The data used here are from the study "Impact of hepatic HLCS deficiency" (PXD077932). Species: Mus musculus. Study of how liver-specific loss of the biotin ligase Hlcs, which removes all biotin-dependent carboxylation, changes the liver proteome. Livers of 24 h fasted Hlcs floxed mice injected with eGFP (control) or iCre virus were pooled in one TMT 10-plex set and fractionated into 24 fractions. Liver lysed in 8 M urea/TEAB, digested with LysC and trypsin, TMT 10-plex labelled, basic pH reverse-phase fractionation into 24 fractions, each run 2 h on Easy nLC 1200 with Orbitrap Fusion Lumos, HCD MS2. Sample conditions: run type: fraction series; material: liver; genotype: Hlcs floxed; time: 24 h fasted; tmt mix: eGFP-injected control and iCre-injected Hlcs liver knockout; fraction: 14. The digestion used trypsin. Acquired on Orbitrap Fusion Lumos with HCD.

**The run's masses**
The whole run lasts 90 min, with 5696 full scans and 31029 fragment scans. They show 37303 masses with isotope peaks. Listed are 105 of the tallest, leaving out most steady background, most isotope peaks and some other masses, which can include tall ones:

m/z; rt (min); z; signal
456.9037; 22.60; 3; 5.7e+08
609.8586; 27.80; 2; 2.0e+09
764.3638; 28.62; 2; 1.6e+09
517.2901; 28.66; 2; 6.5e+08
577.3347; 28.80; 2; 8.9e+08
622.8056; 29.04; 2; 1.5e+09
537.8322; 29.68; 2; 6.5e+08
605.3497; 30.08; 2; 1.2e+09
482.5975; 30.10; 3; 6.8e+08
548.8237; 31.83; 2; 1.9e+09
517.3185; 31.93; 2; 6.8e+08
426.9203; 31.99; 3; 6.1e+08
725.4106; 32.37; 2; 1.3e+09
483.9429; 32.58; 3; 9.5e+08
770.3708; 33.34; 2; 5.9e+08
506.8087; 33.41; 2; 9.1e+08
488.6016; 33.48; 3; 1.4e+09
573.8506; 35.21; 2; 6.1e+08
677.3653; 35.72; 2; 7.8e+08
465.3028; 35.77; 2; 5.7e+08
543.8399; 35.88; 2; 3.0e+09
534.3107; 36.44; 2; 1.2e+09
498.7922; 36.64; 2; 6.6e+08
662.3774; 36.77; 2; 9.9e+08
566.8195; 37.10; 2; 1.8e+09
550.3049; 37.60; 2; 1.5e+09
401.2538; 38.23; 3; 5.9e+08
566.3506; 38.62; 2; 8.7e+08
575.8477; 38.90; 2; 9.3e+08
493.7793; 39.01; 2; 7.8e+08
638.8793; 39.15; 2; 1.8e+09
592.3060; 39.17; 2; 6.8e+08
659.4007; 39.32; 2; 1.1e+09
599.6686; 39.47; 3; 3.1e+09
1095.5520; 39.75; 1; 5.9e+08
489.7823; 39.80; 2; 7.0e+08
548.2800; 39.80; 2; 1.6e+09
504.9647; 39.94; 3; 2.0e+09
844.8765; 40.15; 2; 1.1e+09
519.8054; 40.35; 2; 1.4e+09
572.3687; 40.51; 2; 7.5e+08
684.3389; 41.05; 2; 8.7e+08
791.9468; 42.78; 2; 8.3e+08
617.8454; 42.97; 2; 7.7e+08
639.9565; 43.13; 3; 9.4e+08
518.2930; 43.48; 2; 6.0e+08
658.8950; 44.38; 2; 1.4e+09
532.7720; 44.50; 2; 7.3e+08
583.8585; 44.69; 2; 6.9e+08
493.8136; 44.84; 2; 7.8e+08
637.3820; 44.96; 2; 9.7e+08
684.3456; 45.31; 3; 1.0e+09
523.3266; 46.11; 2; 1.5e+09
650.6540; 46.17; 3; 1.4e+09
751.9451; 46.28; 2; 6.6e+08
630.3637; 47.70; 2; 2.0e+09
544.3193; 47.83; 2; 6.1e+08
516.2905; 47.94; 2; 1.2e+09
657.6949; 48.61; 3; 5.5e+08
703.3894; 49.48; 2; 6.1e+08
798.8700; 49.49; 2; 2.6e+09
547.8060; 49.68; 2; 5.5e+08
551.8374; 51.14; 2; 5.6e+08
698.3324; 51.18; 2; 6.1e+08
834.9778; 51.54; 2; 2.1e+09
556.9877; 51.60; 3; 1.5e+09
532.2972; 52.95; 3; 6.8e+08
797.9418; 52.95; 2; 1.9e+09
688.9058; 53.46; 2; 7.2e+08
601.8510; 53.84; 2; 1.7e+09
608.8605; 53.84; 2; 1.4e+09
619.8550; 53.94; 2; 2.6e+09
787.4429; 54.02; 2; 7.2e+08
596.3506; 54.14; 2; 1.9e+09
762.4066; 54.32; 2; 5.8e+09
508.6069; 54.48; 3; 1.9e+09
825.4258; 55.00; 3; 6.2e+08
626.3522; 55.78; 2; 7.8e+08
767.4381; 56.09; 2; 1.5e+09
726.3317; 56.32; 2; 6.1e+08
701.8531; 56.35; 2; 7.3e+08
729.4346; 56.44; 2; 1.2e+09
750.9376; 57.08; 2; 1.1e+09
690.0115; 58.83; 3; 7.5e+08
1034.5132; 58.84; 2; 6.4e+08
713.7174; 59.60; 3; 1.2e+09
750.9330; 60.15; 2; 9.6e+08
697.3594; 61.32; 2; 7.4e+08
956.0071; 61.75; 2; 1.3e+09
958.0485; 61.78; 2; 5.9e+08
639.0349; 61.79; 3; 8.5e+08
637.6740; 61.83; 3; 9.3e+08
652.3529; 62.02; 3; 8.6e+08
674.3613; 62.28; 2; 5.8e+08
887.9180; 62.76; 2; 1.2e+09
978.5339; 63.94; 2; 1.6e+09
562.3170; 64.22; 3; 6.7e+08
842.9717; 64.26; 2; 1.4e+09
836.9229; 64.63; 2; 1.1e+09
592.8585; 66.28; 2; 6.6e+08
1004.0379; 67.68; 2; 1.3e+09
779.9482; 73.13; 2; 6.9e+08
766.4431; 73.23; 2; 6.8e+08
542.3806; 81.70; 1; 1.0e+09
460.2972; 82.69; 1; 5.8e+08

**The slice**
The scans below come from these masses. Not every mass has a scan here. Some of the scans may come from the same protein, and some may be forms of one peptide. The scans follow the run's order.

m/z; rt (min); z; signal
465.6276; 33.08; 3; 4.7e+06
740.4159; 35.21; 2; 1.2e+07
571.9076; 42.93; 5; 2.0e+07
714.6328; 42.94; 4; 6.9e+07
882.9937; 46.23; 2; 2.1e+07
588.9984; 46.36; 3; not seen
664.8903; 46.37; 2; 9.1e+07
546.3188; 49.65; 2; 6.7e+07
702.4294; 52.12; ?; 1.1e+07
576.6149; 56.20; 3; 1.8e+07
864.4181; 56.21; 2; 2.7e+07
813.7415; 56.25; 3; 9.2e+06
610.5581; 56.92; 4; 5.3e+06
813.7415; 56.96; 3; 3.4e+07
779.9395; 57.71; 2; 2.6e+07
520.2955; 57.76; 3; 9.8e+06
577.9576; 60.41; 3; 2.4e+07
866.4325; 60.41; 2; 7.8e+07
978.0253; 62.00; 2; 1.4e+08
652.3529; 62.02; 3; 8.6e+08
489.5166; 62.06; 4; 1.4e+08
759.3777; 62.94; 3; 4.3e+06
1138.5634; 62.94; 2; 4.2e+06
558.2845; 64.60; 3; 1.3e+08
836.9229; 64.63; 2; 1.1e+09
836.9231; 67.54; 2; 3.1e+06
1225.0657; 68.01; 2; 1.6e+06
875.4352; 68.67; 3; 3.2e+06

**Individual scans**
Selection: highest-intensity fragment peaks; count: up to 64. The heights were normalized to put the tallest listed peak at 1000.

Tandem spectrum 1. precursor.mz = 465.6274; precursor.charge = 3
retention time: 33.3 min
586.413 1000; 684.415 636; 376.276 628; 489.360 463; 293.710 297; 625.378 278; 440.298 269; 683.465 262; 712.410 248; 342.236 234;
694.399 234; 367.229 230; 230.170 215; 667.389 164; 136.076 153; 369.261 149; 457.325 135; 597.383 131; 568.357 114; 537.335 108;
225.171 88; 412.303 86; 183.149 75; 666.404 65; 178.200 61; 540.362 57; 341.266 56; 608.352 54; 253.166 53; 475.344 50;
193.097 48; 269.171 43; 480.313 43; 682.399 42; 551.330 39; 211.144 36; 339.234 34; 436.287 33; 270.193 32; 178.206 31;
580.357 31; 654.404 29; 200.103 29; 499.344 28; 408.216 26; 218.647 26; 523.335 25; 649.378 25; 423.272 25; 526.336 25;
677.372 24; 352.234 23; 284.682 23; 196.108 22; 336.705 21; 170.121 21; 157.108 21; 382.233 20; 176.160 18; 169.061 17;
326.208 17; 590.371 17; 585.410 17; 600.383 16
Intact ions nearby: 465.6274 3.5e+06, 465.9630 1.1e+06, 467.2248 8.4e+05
Peptide call: RLVAQGSPPLK[+229.1629] 99%
What each peak is: internal-PL-CO (183.149); internal-AQ (200.103); internal-PL (211.144); intact tag (230.170); b2-NH3 (253.166); b2 (270.193); b5++ (284.682); y3++ (293.710); a3 (341.266); y4++ (342.236); b3-NH3 (352.234); b3 (369.261); y1 (376.276); a4 (412.303); b4-NH3 (423.272); b4 (440.298); y2 (489.360); a5 (540.362); b5-NH3 (551.330); b5 (568.357); y3 (586.413); a6 (597.383); b6-NH3 (608.352); b6 (625.378); y4 (683.465); a7 (684.415); b7-H2O (694.399); b7 (712.410)

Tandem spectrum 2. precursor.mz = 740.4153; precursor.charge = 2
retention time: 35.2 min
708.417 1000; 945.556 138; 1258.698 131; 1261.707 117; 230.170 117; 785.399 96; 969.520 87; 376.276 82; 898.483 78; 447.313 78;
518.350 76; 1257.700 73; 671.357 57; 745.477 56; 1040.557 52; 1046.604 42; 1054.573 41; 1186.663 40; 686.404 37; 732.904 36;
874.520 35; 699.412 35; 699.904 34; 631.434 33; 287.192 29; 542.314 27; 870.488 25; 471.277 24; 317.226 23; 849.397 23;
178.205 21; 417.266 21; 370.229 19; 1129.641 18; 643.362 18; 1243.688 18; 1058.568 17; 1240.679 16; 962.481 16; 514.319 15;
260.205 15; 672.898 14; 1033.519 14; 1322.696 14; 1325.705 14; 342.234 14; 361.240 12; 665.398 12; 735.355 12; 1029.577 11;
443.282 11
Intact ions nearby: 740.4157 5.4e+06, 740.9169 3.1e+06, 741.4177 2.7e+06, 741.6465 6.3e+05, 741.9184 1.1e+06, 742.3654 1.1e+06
Peptide call: [+229.1629]-GM[+15.9949]TAENLAAK[+229.1629] 99%
What each peak is: intact tag (230.170); b1 (287.192); b2-CH4SO (370.229); y1 (376.276); y2 (447.313); b3-CH4SO (471.277); y3 (518.350); b4-CH4SO (542.314); y4 (631.434); b5-CH4SO (671.357); parent-CH4SO++ (708.417); b5 (735.355); y5 (745.477); b6-CH4SO (785.399); b6 (849.397); y6 (874.520); b7-CH4SO (898.483); y7 (945.556); b7 (962.481); b8-CH4SO (969.520); y8-NH3 (1029.577); b8 (1033.519); b9-CH4SO (1040.557); y8 (1046.604); y9-CH4SO (1129.641)

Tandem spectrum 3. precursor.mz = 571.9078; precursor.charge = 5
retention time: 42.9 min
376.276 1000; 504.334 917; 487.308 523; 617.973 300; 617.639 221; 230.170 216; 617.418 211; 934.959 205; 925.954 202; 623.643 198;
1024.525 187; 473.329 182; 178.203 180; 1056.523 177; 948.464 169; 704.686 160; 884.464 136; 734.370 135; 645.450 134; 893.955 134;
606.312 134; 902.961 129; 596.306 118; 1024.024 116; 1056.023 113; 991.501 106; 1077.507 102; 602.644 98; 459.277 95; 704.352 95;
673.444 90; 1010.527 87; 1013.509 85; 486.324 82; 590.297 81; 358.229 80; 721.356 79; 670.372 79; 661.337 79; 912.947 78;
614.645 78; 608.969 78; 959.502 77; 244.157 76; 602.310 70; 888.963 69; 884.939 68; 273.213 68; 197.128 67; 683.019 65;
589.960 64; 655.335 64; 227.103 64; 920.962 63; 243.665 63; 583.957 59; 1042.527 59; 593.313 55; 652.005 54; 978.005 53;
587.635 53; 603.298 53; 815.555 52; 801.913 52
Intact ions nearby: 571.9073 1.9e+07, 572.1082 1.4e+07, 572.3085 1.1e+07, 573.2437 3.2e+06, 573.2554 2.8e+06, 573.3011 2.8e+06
Peptide call: [+229.1629]-QTM[+15.9949]QVDEHARPQTTLEQLQK[+229.1629] 99%
What each peak is: intact tag (230.170); y2-NH3++ (244.157); b1 (358.229); y1 (376.276); b2 (459.277); y2-H2O (486.324); y2-NH3 (487.308); y2 (504.334); b13+++ (589.960); b13+++ 13C (590.297); b3 (606.312); y3 (617.418); b14+++ (623.643); b15+++ (661.337); b4-CH4SO (670.372); b16+++ (704.352); b16+++ 13C (704.686); b10++ (721.356); b4 (734.370); b6-CH4SO (884.464); b14-H2O++ (925.954); b14++ (934.959); b6 (948.464); b15++ (991.501); b7-CH4SO (1013.509); b16++ (1056.023); b16++ 13C (1056.523); b7 (1077.507)

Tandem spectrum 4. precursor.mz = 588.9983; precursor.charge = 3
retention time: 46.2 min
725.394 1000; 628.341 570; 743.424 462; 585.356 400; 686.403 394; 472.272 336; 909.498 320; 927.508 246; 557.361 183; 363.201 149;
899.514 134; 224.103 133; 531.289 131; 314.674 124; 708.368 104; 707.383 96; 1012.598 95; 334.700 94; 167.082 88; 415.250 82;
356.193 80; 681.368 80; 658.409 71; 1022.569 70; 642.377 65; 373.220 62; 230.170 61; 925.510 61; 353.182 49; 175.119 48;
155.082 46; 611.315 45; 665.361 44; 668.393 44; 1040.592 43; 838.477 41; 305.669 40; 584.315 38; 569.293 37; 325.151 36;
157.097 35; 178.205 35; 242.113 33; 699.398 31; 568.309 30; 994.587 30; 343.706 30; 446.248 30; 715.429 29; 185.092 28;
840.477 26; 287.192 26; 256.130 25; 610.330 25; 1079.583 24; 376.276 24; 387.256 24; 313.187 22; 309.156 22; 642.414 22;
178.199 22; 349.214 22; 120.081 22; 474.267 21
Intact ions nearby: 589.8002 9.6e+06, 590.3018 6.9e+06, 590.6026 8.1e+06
Peptide call: [+229.1629]-GQGLTGPSLPPGTPTR 99%
What each peak is: internal-GP (155.082); internal-PS-CO (157.097); internal-PS-H2O (167.082); y1 (175.119); internal-PS (185.092); internal-GPS-H2O (224.103); intact tag (230.170); internal-GPS (242.113); internal-TGP (256.130); b1 (287.192); y6-H2O++ (305.669); y6++ (314.674); internal-PPGT (353.182); y3-NH3 (356.193); y7++ (363.201); y3 (373.220); a2 (387.256); b2 (415.250); b3 (472.272); y4 (474.267); y5 (531.289); a4 (557.361); b4 (585.356); y6-H2O (610.330); y6-NH3 (611.315); y6 (628.341); a5 (658.409); b5-H2O (668.393); b5 (686.403); y7-H2O (707.383); y7-NH3 (708.368); a6 (715.429); y7 (725.394); b6 (743.424); y8 (838.477); b7 (840.477); a8 (899.514); b8-H2O (909.498); y9 (925.510); b8 (927.508); a9 (1012.598); y10 (1022.569); b9 (1040.592); y11 (1079.583)

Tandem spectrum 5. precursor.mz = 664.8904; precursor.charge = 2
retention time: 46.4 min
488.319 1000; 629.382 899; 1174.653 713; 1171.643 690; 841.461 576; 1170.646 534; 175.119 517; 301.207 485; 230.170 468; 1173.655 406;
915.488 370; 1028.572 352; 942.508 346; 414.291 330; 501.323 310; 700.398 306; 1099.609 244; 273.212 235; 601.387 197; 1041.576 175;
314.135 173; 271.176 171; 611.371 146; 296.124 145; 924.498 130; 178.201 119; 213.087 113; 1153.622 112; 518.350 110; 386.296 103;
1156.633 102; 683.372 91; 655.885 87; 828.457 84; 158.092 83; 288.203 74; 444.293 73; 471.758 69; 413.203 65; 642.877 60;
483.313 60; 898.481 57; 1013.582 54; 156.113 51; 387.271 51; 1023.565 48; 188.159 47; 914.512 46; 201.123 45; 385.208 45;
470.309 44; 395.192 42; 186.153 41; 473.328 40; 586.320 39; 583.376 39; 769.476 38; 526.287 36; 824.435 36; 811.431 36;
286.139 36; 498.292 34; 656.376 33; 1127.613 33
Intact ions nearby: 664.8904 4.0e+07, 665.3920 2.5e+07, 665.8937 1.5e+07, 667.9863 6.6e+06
Peptide call: [+229.1629]-ALSQPDTVLR 99%
What each peak is: y1-NH3 (158.092); y1 (175.119); internal-LS (201.123); internal-PD (213.087); intact tag (230.170); y2-NH3 (271.176); a1 (273.212); y2 (288.203); internal-PDT-H2O (296.124); b1 (301.207); internal-PDT (314.135); a2 (386.296); y3 (387.271); internal-PDTV (413.203); b2 (414.291); y4-H2O (470.309); a3 (473.328); b3-H2O (483.313); y4 (488.319); b3 (501.323); internal-PDTVL (526.287); y5-NH3 (586.320); a4 (601.387); b4-H2O (611.371); b4 (629.382); parent-H2O++ (655.885); parent-NH3++ (656.376); y6-NH3 (683.372); y6 (700.398); y7-NH3 (811.431); b6-NH3 (824.435); y7 (828.457); b6 (841.461); a7 (914.512); y8 (915.488); b7-H2O (924.498); b7 (942.508); a8 (1013.582); b8-H2O (1023.565); y9 (1028.572); b8 (1041.576)

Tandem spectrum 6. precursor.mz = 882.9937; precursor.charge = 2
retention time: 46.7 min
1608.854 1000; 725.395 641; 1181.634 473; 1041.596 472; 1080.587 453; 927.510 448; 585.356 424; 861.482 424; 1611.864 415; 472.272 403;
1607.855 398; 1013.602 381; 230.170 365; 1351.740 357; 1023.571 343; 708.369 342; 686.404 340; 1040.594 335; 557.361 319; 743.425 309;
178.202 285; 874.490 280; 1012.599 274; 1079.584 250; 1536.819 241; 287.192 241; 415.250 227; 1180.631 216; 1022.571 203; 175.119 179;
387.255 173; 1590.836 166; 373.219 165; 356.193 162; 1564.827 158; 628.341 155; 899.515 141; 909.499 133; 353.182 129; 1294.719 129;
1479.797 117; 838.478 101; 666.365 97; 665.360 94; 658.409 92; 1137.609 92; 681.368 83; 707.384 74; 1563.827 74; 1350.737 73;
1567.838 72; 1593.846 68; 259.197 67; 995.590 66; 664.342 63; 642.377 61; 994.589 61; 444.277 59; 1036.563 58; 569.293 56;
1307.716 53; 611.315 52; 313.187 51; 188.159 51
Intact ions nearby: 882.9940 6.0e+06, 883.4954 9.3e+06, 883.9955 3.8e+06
Same neutral mass as scan 4, in a different charge state and at about the same time. The peaks in common include that scan's b9, y1, y3, y6, y7, y8, y10 and y11.
Peptide call: [+229.1629]-GQGLTGPSLPPGTPTR 99%
What each peak is: y1 (175.119); intact tag (230.170); a1 (259.197); b1 (287.192); internal-PPGT (353.182); y3-NH3 (356.193); y3 (373.219); a2 (387.255); b2 (415.250); a3 (444.277); b3 (472.272); a4 (557.361); b4 (585.356); y6-NH3 (611.315); y6 (628.341); a5 (658.409); b5 (686.404); y7-H2O (707.384); y7-NH3 (708.369); y7 (725.395); b6 (743.425); y8 (838.478); a8 (899.515); b8-H2O (909.499); b8 (927.510); a9 (1012.599); y10 (1022.571); b9-NH3 (1023.571); b9 (1040.594); y11 (1079.584); y12 (1180.631); y14 (1350.737)

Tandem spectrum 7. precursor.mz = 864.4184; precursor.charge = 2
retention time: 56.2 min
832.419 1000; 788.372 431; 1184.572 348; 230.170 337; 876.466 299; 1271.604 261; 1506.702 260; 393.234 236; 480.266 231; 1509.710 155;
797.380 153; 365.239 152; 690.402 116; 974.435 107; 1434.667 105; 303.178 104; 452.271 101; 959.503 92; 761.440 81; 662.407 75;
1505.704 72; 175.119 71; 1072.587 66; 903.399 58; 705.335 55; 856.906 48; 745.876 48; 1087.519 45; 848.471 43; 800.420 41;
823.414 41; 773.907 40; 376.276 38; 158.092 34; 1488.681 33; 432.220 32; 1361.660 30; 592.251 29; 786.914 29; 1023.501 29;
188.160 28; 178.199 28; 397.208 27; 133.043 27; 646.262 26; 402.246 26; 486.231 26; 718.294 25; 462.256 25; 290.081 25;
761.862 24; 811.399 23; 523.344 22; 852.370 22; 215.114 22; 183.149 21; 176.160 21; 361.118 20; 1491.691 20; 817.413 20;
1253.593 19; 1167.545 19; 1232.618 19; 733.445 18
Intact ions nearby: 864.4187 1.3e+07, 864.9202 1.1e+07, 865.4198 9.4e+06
Peptide call: [+229.1629]-YSPIADM[+15.9949]LC[+57.0215]EAGR 99%
What each peak is: imm(C(cam)) (133.043); y1-NH3 (158.092); y1 (175.119); y2-NH3 (215.114); intact tag (230.170); y3 (303.178); internal-C[+57.0215]EA (361.118); a1 (365.239); b1 (393.234); internal-PIAD (397.208); y4 (432.220); a2 (452.271); b2-H2O (462.256); b2 (480.266); y5 (592.251); a4 (662.407); b4 (690.402); y6 (705.335); a5 (733.445); b5 (761.440); y7-CH4SO (788.372); parent-CH4SO++ (832.419); a6 (848.471); y7 (852.370); b6 (876.466); y8-CH4SO (903.399); b7-CH4SO (959.503); y9-CH4SO (974.435); b7 (1023.501); b8-CH4SO (1072.587); y10-CH4SO (1087.519); y11-CH4SO (1184.572); b9-CH4SO (1232.618); y12-CH4SO (1271.604); b10-CH4SO (1361.660)

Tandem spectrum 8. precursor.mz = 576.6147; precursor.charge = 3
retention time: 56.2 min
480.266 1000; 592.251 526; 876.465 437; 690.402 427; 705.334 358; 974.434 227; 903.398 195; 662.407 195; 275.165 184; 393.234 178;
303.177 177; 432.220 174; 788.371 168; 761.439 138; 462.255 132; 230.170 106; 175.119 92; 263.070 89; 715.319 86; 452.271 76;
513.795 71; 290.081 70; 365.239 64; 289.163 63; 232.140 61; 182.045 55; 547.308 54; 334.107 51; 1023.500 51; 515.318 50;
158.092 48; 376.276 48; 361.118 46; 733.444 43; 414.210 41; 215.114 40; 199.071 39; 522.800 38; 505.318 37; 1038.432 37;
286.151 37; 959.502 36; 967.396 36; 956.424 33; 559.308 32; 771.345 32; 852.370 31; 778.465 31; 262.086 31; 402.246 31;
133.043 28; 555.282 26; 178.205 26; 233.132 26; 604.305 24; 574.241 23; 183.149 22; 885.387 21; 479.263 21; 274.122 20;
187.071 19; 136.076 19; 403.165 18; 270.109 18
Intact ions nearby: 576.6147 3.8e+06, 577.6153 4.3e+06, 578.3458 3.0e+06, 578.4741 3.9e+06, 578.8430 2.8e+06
Same neutral mass as scan 7, at another charge and at about the same time. The peaks in common include that scan's b6, b7, y1, y3, y4, y5, y6 and y7.
Peptide call: [+229.1629]-YSPIADM[+15.9949]LC[+57.0215]EAGR 99%
What each peak is: imm(C(cam)) (133.043); imm(Y) (136.076); y1-NH3 (158.092); y1 (175.119); internal-AD (187.071); y2-NH3 (215.114); intact tag (230.170); y2 (232.140); internal-C[+57.0215]E-CO (262.086); internal-DM[+15.9949] (263.070); internal-LC[+57.0215] (274.122); y3-NH3 (286.151); internal-C[+57.0215]E (290.081); y3 (303.177); internal-ADM[+15.9949] (334.107); internal-C[+57.0215]EA (361.118); a1 (365.239); b1 (393.234); internal-LC[+57.0215]E (403.165); y4-H2O (414.210); y4 (432.220); a2 (452.271); b2-H2O (462.255); b2 (480.266); parent-CH4SO+++ (555.282); b3-H2O (559.308); y5-H2O (574.241); y5 (592.251); a4 (662.407); b4 (690.402); y6 (705.334); a5 (733.444); b5 (761.439); y7-CH4SO (788.371); y7 (852.370); b6 (876.465); y8-CH4SO (903.398); b7-CH4SO (959.502); y8 (967.396); y9-CH4SO (974.434); b7 (1023.500); y9 (1038.432)

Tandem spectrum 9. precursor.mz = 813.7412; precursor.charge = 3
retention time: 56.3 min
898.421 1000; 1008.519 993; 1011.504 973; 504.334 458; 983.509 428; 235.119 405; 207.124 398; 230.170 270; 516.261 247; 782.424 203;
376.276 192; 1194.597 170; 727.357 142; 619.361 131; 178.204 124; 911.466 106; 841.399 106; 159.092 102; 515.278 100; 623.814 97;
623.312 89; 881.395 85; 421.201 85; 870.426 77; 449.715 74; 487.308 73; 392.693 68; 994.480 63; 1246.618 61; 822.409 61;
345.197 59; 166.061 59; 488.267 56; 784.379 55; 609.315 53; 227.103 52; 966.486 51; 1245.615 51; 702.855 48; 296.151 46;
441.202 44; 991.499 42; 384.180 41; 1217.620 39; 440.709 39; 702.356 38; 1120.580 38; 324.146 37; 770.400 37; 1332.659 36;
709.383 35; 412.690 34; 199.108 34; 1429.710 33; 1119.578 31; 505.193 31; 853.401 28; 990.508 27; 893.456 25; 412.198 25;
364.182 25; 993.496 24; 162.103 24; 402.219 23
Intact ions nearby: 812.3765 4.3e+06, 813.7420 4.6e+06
Peptide call: [+229.1629]-N[+0.9840]GNPNGGGLPHWPEYDQK[+229.1629] 99%
What each peak is: imm(W) (159.092); internal-PE-CO (199.108); internal-PH-CO (207.124); internal-PE (227.103); intact tag (230.170); internal-PH (235.119); internal-HW-CO (296.151); internal-HW (324.146); b1 (345.197); y1 (376.276); b2 (402.219); internal-PHW (421.201); y2-NH3 (487.308); a3 (488.267); y2 (504.334); internal-PEYD (505.193); b3 (516.261); y3 (619.361); b11++ (623.312); b11++ 13C (623.814); b5 (727.357); y4 (782.424); b6 (784.379); b7 (841.399); a8 (870.426); b8-NH3 (881.395); y5-H2O (893.456); b8 (898.421); y5 (911.466); a9 (983.509); y6-H2O (990.508); y6-NH3 (991.499); b9-H2O (993.496); b9-NH3 (994.480); y6 (1008.519); b9 (1011.504); y7 (1194.597); a11 (1217.620); b11 (1245.615); b11 13C (1246.618)

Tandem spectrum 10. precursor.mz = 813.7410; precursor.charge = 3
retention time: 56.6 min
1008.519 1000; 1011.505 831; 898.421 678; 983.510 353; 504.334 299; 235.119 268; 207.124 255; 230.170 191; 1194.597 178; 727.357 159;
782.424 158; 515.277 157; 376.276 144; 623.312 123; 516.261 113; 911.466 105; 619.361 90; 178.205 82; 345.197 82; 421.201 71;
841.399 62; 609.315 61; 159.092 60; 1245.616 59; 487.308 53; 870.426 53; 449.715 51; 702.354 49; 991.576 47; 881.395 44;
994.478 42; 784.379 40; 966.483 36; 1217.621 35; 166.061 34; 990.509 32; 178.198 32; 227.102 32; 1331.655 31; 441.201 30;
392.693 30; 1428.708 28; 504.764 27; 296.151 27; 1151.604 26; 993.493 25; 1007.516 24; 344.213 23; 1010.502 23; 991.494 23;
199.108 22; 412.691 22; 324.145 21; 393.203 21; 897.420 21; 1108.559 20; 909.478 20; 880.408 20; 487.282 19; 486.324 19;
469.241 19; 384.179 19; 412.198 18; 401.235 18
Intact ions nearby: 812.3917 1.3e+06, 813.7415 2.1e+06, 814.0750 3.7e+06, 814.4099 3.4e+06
Same precursor as scan 9 and at about the same time. A modification may sit on another residue here, which would move the fragments between the two sites. The peaks in common include that scan's b11++, y1, y2, y3, y4, y5, y6 and y7.
Peptide call: [+229.1629]-NGNPN[+0.9840]GGGLPHWPEYDQK[+229.1629] 90%
What each peak is: imm(W) (159.092); internal-PE-CO (199.108); internal-PH-CO (207.124); internal-PE (227.102); intact tag (230.170); internal-PH (235.119); internal-HW-CO (296.151); internal-HW (324.145); b1 (344.213); y1 (376.276); b2 (401.235); internal-PHW (421.201); y2-H2O (486.324); a3 (487.282); y2-NH3 (487.308); y2 (504.334); y6++ (504.764); b3 (515.277); y3 (619.361); b11++ (623.312); b5 (727.357); y4 (782.424); b6 (784.379); b7 (841.399); a8 (870.426); b8-H2O (880.408); b8-NH3 (881.395); b8 (898.421); y5 (911.466); a9 (983.510); y6-H2O (990.509); y6-NH3 (991.494); b9-H2O (993.493); b9-NH3 (994.478); y6 (1008.519); b9 (1011.505); b10 (1108.559); y7 (1194.597); a11 (1217.621); b11 (1245.616); y8 (1331.655); y9 (1428.708)

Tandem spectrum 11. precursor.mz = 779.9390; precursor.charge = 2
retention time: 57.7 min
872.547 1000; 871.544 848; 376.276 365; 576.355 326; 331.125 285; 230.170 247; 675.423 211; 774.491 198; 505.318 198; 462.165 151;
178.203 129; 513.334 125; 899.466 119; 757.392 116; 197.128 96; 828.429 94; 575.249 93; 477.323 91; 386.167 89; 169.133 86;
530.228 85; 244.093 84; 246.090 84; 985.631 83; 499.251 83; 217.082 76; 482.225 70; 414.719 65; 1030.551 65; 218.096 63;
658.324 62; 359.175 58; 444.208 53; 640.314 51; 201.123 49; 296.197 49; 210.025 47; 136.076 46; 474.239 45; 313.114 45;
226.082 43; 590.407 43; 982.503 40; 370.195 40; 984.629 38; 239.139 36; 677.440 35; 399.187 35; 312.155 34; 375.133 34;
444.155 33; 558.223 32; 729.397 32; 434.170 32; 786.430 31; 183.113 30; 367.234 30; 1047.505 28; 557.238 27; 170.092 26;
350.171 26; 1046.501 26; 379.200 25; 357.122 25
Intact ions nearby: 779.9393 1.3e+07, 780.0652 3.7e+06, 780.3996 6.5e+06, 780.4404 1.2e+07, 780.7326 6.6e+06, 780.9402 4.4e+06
Peptide call: ISENMIPVVAEK[+229.1629] 99%
What each peak is: b2-H2O (183.113); b2 (201.123); intact tag (230.170); internal-PVV (296.197); b3-H2O (312.155); internal-SEN-H2O (313.114); internal-SEN (331.125); internal-ENM-H2O (357.122); internal-NMI (359.175); internal-PVVA (367.234); internal-ENM (375.133); y1 (376.276); b4 (444.208); internal-SENM (462.165); y2 (505.318); b5-H2O (557.238); b5-NH3 (558.223); b5 (575.249); y3 (576.355); y4 (675.423); y5 (774.491); y6 (871.544); y7 (984.629)

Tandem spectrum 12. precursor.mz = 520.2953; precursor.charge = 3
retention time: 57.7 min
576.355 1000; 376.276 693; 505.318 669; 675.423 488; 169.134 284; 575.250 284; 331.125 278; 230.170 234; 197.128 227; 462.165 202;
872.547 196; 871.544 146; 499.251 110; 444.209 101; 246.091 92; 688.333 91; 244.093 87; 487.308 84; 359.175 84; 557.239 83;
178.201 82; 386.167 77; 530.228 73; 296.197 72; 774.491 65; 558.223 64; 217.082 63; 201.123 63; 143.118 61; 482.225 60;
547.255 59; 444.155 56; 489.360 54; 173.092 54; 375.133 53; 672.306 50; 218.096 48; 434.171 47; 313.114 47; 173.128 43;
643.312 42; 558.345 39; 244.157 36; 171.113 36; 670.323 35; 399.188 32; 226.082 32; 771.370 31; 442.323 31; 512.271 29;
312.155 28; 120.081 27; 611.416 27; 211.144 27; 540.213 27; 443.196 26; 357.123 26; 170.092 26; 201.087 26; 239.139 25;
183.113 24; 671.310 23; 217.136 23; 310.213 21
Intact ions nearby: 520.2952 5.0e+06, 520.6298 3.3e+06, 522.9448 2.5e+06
The same neutral mass as scan 11, in a different charge state and at about the same time. The peaks in common include scan 11's b4, b5, y1, y2, y3, y4, y5 and y6.
Peptide call: ISENMIPVVAEK[+229.1629] 99%
What each peak is: internal-VA-CO (143.118); internal-PV-CO (169.134); internal-VA (171.113); internal-AE-CO (173.092); a2 (173.128); b2-H2O (183.113); internal-PV (197.128); internal-AE (201.087); b2 (201.123); internal-IP (211.144); internal-SE (217.082); internal-NM-CO (218.096); internal-EN-H2O (226.082); intact tag (230.170); internal-EN (244.093); y2-H2O++ (244.157); internal-NM (246.091); internal-PVV (296.197); internal-IPV (310.213); b3-H2O (312.155); internal-SEN-H2O (313.114); internal-SEN (331.125); internal-ENM-H2O (357.123); internal-NMI (359.175); internal-ENM (375.133); y1 (376.276); b4 (444.209); internal-SENM (462.165); y2-H2O (487.308); y2 (505.318); a5 (547.255); b5-H2O (557.239); b5-NH3 (558.223); y3-H2O (558.345); b5 (575.250); y3 (576.355); b6-H2O (670.323); b6-NH3 (671.310); y4 (675.423); b6 (688.333); y5 (774.491); y6 (871.544)

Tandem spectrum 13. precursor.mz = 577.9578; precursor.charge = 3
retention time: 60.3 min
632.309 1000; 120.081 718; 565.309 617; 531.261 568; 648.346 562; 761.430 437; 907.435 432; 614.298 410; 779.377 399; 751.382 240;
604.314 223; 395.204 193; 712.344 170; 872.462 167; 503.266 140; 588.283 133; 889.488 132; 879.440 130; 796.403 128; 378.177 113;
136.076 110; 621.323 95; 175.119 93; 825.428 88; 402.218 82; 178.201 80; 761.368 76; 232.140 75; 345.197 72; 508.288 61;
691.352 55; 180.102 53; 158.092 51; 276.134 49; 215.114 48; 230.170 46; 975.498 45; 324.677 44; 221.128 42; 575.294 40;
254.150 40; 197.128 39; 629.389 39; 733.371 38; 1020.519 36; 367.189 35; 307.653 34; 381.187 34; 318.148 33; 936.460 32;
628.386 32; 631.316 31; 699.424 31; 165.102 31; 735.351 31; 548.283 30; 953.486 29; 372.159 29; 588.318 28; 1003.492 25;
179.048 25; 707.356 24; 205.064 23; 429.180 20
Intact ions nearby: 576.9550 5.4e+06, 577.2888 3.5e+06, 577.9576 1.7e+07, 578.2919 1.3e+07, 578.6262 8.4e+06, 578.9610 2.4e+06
Peptide call: [+229.1629]-DGETFQLM[+15.9949]GLYGR 99%
What each peak is: imm(F) (120.081); imm(Y) (136.076); y1-NH3 (158.092); y1 (175.119); internal-M[+15.9949]G (205.064); y2-NH3 (215.114); intact tag (230.170); y2 (232.140); internal-FQ (276.134); internal-LM[+15.9949]G (318.148); b1 (345.197); y3-NH3 (378.177); y3 (395.204); b2 (402.218); a3 (503.266); y4 (508.288); b3 (531.261); y5-NH3 (548.283); y5 (565.309); a4 (604.314); b4-H2O (614.298); b4 (632.309); y6-CH4SO (648.346); y6 (712.344); a5 (751.382); b5-H2O (761.368); y7-CH4SO (761.430); b5 (779.377); y7 (825.428); a6 (879.440); y8-CH4SO (889.488); b6 (907.435); y8-NH3 (936.460); y8 (953.486); b7-NH3 (1003.492); b7 (1020.519)

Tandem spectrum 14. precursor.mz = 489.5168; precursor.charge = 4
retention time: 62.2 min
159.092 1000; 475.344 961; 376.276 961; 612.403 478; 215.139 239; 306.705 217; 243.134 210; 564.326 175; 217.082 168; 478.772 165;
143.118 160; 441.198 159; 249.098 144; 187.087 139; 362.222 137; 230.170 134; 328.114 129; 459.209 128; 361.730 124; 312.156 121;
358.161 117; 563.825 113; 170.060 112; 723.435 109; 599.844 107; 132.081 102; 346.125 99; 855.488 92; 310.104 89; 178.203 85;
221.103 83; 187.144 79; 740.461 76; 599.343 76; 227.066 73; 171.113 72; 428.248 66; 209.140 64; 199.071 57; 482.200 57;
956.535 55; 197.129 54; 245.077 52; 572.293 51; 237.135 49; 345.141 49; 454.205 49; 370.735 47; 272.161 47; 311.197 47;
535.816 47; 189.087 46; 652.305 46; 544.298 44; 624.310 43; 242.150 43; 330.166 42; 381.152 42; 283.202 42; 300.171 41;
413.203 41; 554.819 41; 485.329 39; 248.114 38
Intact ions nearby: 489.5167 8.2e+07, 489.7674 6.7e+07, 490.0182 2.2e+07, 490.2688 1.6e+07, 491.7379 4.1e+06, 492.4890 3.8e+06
Peptide call: LEDTLWAGLTDQHVK[+229.1629] 99%
What each peak is: internal-GL-CO (143.118); imm(W) (159.092); internal-GL (171.113); internal-DT-CO (189.087); internal-DT-H2O (199.071); internal-HV-CO (209.140); a2 (215.139); internal-DT (217.082); internal-ED-H2O (227.066); intact tag (230.170); internal-HV (237.135); internal-AGL (242.150); b2 (243.134); internal-ED (245.077); internal-GLT (272.161); internal-LW (300.171); y3++ (306.705); internal-EDT-H2O (328.114); a3 (330.166); internal-TDQ (345.141); internal-EDT (346.125); b3 (358.161); y4-NH3++ (362.222); y4++ (370.735); y1 (376.276); internal-DQH (381.152); y5++ (428.248); b4-H2O (441.198); b4 (459.209); y2 (475.344); y6++ (478.772); internal-TDQH (482.200); a5 (544.298); y8-H2O++ (554.819); y8++ (563.825); b5 (572.293); y9++ (599.343); y9++ 13C (599.844); y3 (612.403); y4-NH3 (723.435); y4 (740.461); y5 (855.488); y6 (956.535)

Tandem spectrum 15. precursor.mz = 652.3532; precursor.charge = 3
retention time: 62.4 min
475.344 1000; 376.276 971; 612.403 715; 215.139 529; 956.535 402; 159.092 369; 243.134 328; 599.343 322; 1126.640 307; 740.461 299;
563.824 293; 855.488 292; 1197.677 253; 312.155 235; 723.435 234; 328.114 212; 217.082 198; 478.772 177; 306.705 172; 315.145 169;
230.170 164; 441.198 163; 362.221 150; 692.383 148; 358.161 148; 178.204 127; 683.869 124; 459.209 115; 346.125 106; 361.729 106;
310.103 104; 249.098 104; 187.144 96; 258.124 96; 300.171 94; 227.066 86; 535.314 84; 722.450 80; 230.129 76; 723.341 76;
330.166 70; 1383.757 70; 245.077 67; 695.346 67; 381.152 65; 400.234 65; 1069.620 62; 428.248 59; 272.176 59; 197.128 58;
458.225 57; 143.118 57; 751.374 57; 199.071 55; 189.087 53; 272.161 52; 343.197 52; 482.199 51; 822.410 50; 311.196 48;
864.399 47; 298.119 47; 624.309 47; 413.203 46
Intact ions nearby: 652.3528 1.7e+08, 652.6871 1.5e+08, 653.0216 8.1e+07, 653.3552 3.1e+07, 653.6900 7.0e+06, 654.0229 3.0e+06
The same neutral mass as scan 14, at another charge and at about the same time. Shared peaks include that scan's y3++, y4, y5, y5++, y6, y6++, y8++ and y9++.
Peptide call: LEDTLWAGLTDQHVK[+229.1629] 99%
What each peak is: imm(W) (159.092); internal-DT-CO (189.087); internal-DT-H2O (199.071); a2 (215.139); internal-DT (217.082); internal-ED-H2O (227.066); internal-WA-CO (230.129); intact tag (230.170); b2 (243.134); internal-ED (245.077); internal-WA (258.124); internal-GLT (272.161); internal-LW-CO (272.176); internal-LW (300.171); y3++ (306.705); internal-WAG (315.145); internal-EDT-H2O (328.114); a3 (330.166); internal-AGLT (343.197); internal-EDT (346.125); b3 (358.161); y4-NH3++ (362.221); y1 (376.276); internal-DQH (381.152); y5++ (428.248); b4-H2O (441.198); internal-LTDQ (458.225); b4 (459.209); y2 (475.344); y6++ (478.772); internal-TDQH (482.199); y7++ (535.314); y8++ (563.824); y9++ (599.343); y3 (612.403); y10-NH3++ (683.869); y10++ (692.383); y4-H2O (722.450); y4-NH3 (723.435); y4 (740.461); y5 (855.488); y6 (956.535); y7 (1069.620); y8 (1126.640); y9 (1197.677); y10 (1383.757)

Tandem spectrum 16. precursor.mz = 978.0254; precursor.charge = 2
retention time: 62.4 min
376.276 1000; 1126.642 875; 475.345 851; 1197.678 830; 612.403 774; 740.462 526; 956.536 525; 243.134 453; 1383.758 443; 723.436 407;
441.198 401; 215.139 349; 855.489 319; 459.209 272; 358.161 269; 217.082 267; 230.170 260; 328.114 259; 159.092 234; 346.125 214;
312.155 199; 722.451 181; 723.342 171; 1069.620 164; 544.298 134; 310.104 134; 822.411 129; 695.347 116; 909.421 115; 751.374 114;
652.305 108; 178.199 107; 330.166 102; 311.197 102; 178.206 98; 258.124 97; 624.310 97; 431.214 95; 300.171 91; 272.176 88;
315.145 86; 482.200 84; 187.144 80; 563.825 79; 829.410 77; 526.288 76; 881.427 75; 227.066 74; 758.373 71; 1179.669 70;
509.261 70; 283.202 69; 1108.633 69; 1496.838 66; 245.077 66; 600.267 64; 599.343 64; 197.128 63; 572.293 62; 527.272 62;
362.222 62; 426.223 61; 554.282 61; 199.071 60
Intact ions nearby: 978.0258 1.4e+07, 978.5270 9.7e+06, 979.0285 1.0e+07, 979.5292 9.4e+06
The same neutral mass as scan 15, in a different charge state and at about the same time. The peaks in common include scan 15's y5, y6, y7, y8, y8++, y9, y9++ and y10.
Peptide call: LEDTLWAGLTDQHVK[+229.1629] 99%
What each peak is: imm(W) (159.092); internal-DT-H2O (199.071); a2 (215.139); internal-DT (217.082); internal-ED-H2O (227.066); intact tag (230.170); b2 (243.134); internal-ED (245.077); internal-WA (258.124); internal-LW-CO (272.176); internal-LW (300.171); internal-WAG (315.145); internal-EDT-H2O (328.114); a3 (330.166); internal-EDT (346.125); b3 (358.161); y1 (376.276); a4 (431.214); b4-H2O (441.198); b4 (459.209); y2 (475.345); internal-TDQH (482.200); a5 (544.298); b5-H2O (554.282); y8++ (563.825); b5 (572.293); y9++ (599.343); y3 (612.403); y4-H2O (722.451); y4-NH3 (723.436); y4 (740.462); b6 (758.373); b7 (829.410); y5 (855.489); y6 (956.536); y7 (1069.620); y8-H2O (1108.633); y8 (1126.642); y9-H2O (1179.669); y9 (1197.678); y10 (1383.758); y11 (1496.838)

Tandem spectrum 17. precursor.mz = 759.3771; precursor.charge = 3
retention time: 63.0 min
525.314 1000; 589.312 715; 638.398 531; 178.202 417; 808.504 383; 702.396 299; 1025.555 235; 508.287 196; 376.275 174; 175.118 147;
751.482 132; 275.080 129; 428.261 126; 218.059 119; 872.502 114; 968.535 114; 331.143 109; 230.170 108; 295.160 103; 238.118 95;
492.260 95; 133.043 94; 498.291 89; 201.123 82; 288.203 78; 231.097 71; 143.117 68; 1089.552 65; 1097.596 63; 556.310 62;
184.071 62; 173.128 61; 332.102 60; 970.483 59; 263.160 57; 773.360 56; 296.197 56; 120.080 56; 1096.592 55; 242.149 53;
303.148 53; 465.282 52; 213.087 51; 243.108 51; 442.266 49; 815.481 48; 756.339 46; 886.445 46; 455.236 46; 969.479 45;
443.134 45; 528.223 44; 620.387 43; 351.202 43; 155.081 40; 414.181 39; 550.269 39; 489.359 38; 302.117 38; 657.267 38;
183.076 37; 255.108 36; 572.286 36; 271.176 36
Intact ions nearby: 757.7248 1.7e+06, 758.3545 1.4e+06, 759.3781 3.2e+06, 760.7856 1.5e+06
Peptide call: LSLQNC[+57.0215]GLTEAGC[+57.0215]GILPGM[+15.9949]LR 95%
What each peak is: imm(C(cam)) (133.043); a2 (173.128); y1 (175.118); b2 (201.123); y4-NH3++ (238.118); y5-CH4SO++ (263.160); y2-NH3 (271.176); internal-GC[+57.0215]G (275.080); y2 (288.203); y5++ (295.160); b3-H2O (296.197); internal-PGM[+15.9949] (302.117); internal-C[+57.0215]GL (331.143); internal-NC[+57.0215]G (332.102); y4-CH4SO (428.261); b4 (442.266); y4 (492.260); y5-CH4SO (525.314); b5 (556.310); y5-NH3 (572.286); y5 (589.312); y6-CH4SO (638.398); y6 (702.396); y7-CH4SO (751.482); b7-NH3 (756.339); b7 (773.360); y8-CH4SO (808.504); y7 (815.481); y8 (872.502); b8 (886.445); y9-CH4SO (968.535); b9-H2O (969.479); y10-CH4SO (1025.555); y10 (1089.552); y11-CH4SO (1096.592); y11-CH4SO 13C (1097.596)

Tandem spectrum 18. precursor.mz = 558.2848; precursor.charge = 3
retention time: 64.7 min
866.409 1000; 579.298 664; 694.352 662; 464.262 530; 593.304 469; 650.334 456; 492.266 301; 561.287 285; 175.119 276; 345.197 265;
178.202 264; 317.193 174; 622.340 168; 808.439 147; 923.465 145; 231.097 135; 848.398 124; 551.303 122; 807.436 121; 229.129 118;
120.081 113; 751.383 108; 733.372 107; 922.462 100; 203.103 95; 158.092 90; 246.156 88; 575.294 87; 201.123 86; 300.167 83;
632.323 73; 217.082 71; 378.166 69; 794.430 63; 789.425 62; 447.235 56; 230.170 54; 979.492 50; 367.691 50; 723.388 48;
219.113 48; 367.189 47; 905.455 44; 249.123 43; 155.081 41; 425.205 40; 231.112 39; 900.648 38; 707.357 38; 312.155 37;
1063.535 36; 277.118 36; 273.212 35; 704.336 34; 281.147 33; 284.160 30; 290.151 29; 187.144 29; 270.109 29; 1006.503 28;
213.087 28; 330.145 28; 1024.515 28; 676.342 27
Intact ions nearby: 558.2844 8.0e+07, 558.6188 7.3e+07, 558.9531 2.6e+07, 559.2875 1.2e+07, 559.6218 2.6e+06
Peptide call: [+229.1629]-DFSATDLTEFAAR 99%
What each peak is: imm(F) (120.081); y1-NH3 (158.092); y1 (175.119); internal-TE-CO (203.103); internal-TE-H2O (213.087); internal-TD (217.082); internal-FA (219.113); y2-NH3 (229.129); intact tag (230.170); internal-TE (231.097); y2 (246.156); internal-EF-CO (249.123); internal-EF (277.118); internal-FAA (290.151); y3-NH3 (300.167); y3 (317.193); b1 (345.197); internal-TEF (378.166); y4-NH3 (447.235); y4 (464.262); b2 (492.266); a3 (551.303); b3-H2O (561.287); y5-H2O (575.294); b3 (579.298); y5 (593.304); a4 (622.340); b4-H2O (632.323); b4 (650.334); y6-H2O (676.342); y6 (694.352); a5 (723.388); b5-H2O (733.372); b5 (751.383); y7-H2O (789.425); y7 (807.436); b6-H2O (848.398); b6 (866.409); y8 (922.462); b7 (979.492)

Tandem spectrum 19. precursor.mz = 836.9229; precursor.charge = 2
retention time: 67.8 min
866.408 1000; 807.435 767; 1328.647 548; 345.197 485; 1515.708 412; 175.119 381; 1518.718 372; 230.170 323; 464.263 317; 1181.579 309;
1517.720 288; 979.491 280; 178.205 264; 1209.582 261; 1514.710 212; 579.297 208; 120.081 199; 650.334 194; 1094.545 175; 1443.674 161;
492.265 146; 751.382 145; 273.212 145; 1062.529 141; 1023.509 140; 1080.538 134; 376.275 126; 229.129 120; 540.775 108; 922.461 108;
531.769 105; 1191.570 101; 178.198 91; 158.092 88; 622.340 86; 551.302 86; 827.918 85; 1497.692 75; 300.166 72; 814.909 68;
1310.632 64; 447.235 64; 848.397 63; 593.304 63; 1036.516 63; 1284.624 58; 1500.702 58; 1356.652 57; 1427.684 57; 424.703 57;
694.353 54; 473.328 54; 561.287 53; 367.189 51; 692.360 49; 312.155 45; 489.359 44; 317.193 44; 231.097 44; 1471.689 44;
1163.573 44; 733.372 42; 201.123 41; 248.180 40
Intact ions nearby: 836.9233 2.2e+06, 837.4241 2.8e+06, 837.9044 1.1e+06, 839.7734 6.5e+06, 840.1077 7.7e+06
Same neutral mass as scan 18, in a different charge state, but 3 min later. Shared peaks include scan 18's b7, y1, y3, y4, y5, y6, y7 and y8.
Peptide call: [+229.1629]-DFSATDLTEFAAR 99%
What each peak is: imm(F) (120.081); y1-NH3 (158.092); y1 (175.119); y2-NH3 (229.129); intact tag (230.170); internal-TE (231.097); y3-NH3 (300.166); y3 (317.193); b1 (345.197); y4-NH3 (447.235); y4 (464.263); b2 (492.265); a3 (551.302); b3-H2O (561.287); b3 (579.297); y5 (593.304); a4 (622.340); b4 (650.334); y6 (694.353); b5-H2O (733.372); b5 (751.382); y7 (807.435); parent-H2O++ (827.918); b6-H2O (848.397); b6 (866.408); y8 (922.461); b7 (979.491); y9 (1023.509); b8-H2O (1062.529); b8 (1080.538); y10 (1094.545); y11-H2O (1163.573); y11 (1181.579); b9-H2O (1191.570); b9 (1209.582); y12-H2O (1310.632); y12 (1328.647); b10 (1356.652); b11 (1427.684)

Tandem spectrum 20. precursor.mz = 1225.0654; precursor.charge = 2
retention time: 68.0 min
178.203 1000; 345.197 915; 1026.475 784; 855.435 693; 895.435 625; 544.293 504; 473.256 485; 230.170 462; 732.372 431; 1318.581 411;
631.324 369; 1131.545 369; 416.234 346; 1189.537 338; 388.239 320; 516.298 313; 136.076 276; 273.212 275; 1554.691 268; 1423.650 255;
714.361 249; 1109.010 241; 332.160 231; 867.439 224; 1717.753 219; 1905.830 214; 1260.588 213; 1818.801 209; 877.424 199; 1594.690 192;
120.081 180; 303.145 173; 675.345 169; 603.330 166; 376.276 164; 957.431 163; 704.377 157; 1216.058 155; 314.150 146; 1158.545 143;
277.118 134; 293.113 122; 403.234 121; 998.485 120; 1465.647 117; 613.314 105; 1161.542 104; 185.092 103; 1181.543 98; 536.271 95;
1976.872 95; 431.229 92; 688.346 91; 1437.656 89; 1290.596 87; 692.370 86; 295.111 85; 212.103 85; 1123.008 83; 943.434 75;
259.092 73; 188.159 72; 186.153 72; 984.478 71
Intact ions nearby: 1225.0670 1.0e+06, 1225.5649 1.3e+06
Peptide call: [+229.1629]-DAGASTYMYEFEYRPSFVS 99%
What each peak is: imm(F) (120.081); imm(Y) (136.076); internal-PS (185.092); intact tag (230.170); internal-EF (277.118); internal-YE (293.113); internal-YM (295.111); internal-PSF-H2O (314.150); internal-PSF (332.160); b1 (345.197); a2 (388.239); b2 (416.234); internal-PSFV (431.229); b3 (473.256); a4 (516.298); y5 (536.271); b4 (544.293); a5 (603.330); b5-H2O (613.314); b5 (631.324); y6-NH3 (675.345); y6 (692.370); a6 (704.377); b6-H2O (714.361); b6 (732.372); y7 (855.435); a7 (867.439); b7-H2O (877.424); b7 (895.435); b14++ (957.431); y8 (984.478); a8 (998.485); b8 (1026.475); b17++ (1123.008); y9 (1131.545); a9 (1161.542); b9 (1189.537); parent-H2O++ (1216.058); y10 (1260.588); b10 (1318.581); y11 (1423.650); a11 (1437.656); b11 (1465.647); y12 (1554.691); b12 (1594.690); y13 (1717.753); y14 (1818.801); y15 (1905.830); y16 (1976.872)

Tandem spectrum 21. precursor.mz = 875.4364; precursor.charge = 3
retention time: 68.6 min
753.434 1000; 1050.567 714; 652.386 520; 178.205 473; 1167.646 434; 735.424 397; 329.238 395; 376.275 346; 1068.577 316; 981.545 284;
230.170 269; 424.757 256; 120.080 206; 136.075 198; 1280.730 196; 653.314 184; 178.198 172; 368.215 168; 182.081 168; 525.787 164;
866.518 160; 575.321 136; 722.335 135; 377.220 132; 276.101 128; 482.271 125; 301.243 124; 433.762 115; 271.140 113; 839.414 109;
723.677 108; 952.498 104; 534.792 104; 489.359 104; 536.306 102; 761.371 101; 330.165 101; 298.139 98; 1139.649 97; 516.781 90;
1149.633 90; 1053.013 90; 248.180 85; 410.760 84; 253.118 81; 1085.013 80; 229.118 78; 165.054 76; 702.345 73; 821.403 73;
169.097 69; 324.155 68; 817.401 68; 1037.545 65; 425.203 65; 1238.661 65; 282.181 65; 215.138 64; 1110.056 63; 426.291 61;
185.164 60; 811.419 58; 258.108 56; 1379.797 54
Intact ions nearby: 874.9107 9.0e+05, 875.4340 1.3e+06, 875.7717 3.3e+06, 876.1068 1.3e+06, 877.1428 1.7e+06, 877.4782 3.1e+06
Peptide call: [+229.1629]-VPPETIDSVIVGNVM[+15.9949]QSSSDAAY 99%
What each peak is: imm(Y) (136.075); y1 (182.081); internal-TI (215.138); internal-ID (229.118); intact tag (230.170); y2 (253.118); internal-DAA (258.108); internal-VGN (271.140); internal-M[+15.9949]Q (276.101); a1 (301.243); y3 (324.155); b1 (329.238); internal-TID (330.165); internal-PPET (425.203); b2 (426.291); b4 (652.386); internal-PPETID (653.314); b5-H2O (735.424); b5 (753.434); b6 (866.518); b7 (981.545); b8-H2O (1050.567); b8 (1068.577); a9 (1139.649); b9-H2O (1149.633); b9 (1167.646); b10 (1280.730); b11 (1379.797)

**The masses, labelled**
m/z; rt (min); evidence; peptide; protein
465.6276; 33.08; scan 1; RLVAQGSPPLK[+229.1629]; Ehhadh
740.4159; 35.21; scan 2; [+229.1629]-GM[+15.9949]TAENLAAK[+229.1629]; Acaa2
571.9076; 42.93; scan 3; [+229.1629]-QTM[+15.9949]QVDEHARPQTTLEQLQK[+229.1629]; Acaa2
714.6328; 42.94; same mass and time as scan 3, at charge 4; [+229.1629]-QTM[+15.9949]QVDEHARPQTTLEQLQK[+229.1629]; Acaa2
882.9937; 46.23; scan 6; [+229.1629]-GQGLTGPSLPPGTPTR; Ehhadh
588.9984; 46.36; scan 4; [+229.1629]-GQGLTGPSLPPGTPTR; Ehhadh
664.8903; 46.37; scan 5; [+229.1629]-ALSQPDTVLR; Rnh1
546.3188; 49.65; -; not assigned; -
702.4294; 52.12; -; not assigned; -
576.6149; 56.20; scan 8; [+229.1629]-YSPIADM[+15.9949]LC[+57.0215]EAGR; Ehhadh
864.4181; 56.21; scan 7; [+229.1629]-YSPIADM[+15.9949]LC[+57.0215]EAGR; Ehhadh
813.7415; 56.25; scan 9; [+229.1629]-N[+0.9840]GNPNGGGLPHWPEYDQK[+229.1629]; Ces1d
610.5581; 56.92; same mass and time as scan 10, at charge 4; [+229.1629]-NGNPN[+0.9840]GGGLPHWPEYDQK[+229.1629]; Ces1d
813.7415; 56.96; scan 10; [+229.1629]-NGNPN[+0.9840]GGGLPHWPEYDQK[+229.1629]; Ces1d
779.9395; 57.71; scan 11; ISENMIPVVAEK[+229.1629]; Ces1d
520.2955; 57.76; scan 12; ISENMIPVVAEK[+229.1629]; Ces1d
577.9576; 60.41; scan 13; [+229.1629]-DGETFQLM[+15.9949]GLYGR; Mup11 (or a close relative)
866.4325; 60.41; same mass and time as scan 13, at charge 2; [+229.1629]-DGETFQLM[+15.9949]GLYGR; Mup11 (or a close relative)
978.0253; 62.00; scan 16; LEDTLWAGLTDQHVK[+229.1629]; Acaa2
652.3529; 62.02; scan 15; LEDTLWAGLTDQHVK[+229.1629]; Acaa2
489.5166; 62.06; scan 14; LEDTLWAGLTDQHVK[+229.1629]; Acaa2
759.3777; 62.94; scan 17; LSLQNC[+57.0215]GLTEAGC[+57.0215]GILPGM[+15.9949]LR; Rnh1
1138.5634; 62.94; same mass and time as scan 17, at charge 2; LSLQNC[+57.0215]GLTEAGC[+57.0215]GILPGM[+15.9949]LR; Rnh1
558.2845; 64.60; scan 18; [+229.1629]-DFSATDLTEFAAR; Acaa2
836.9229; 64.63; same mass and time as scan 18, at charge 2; [+229.1629]-DFSATDLTEFAAR; Acaa2
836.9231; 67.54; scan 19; [+229.1629]-DFSATDLTEFAAR; Acaa2
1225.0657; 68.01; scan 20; [+229.1629]-DAGASTYMYEFEYRPSFVS; Ces1d
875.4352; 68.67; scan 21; [+229.1629]-VPPETIDSVIVGNVM[+15.9949]QSSSDAAY; Acaa2

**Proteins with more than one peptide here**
- Scans 1, 4, 6, 7 and 8: 3 peptides of Peroxisomal bifunctional enzyme (Ehhadh, Q9DBM2). These scans cover residues 531-546, 553-565 and 695-705 of its 718 residues.
- Scans 2, 3, 14, 15, 16, 18, 19 and 21: 5 peptides of 3-ketoacyl-CoA thiolase, mitochondrial (Acaa2, Q8BWT1). These scans cover residues 26-38, 46-68, 144-158, 162-171 and 215-234 of its 397 residues.
- Scans 5 and 17: 2 peptides of Ribonuclease inhibitor (Rnh1, Q91VI7). These scans cover residues 85-105 and 359-368 of its 456 residues.
- Scans 9, 10, 11, 12 and 20: 3 peptides of Carboxylesterase 1D (Ces1d, Q8VCT4). These scans cover residues 389-400, 437-455 and 504-521 of its 565 residues.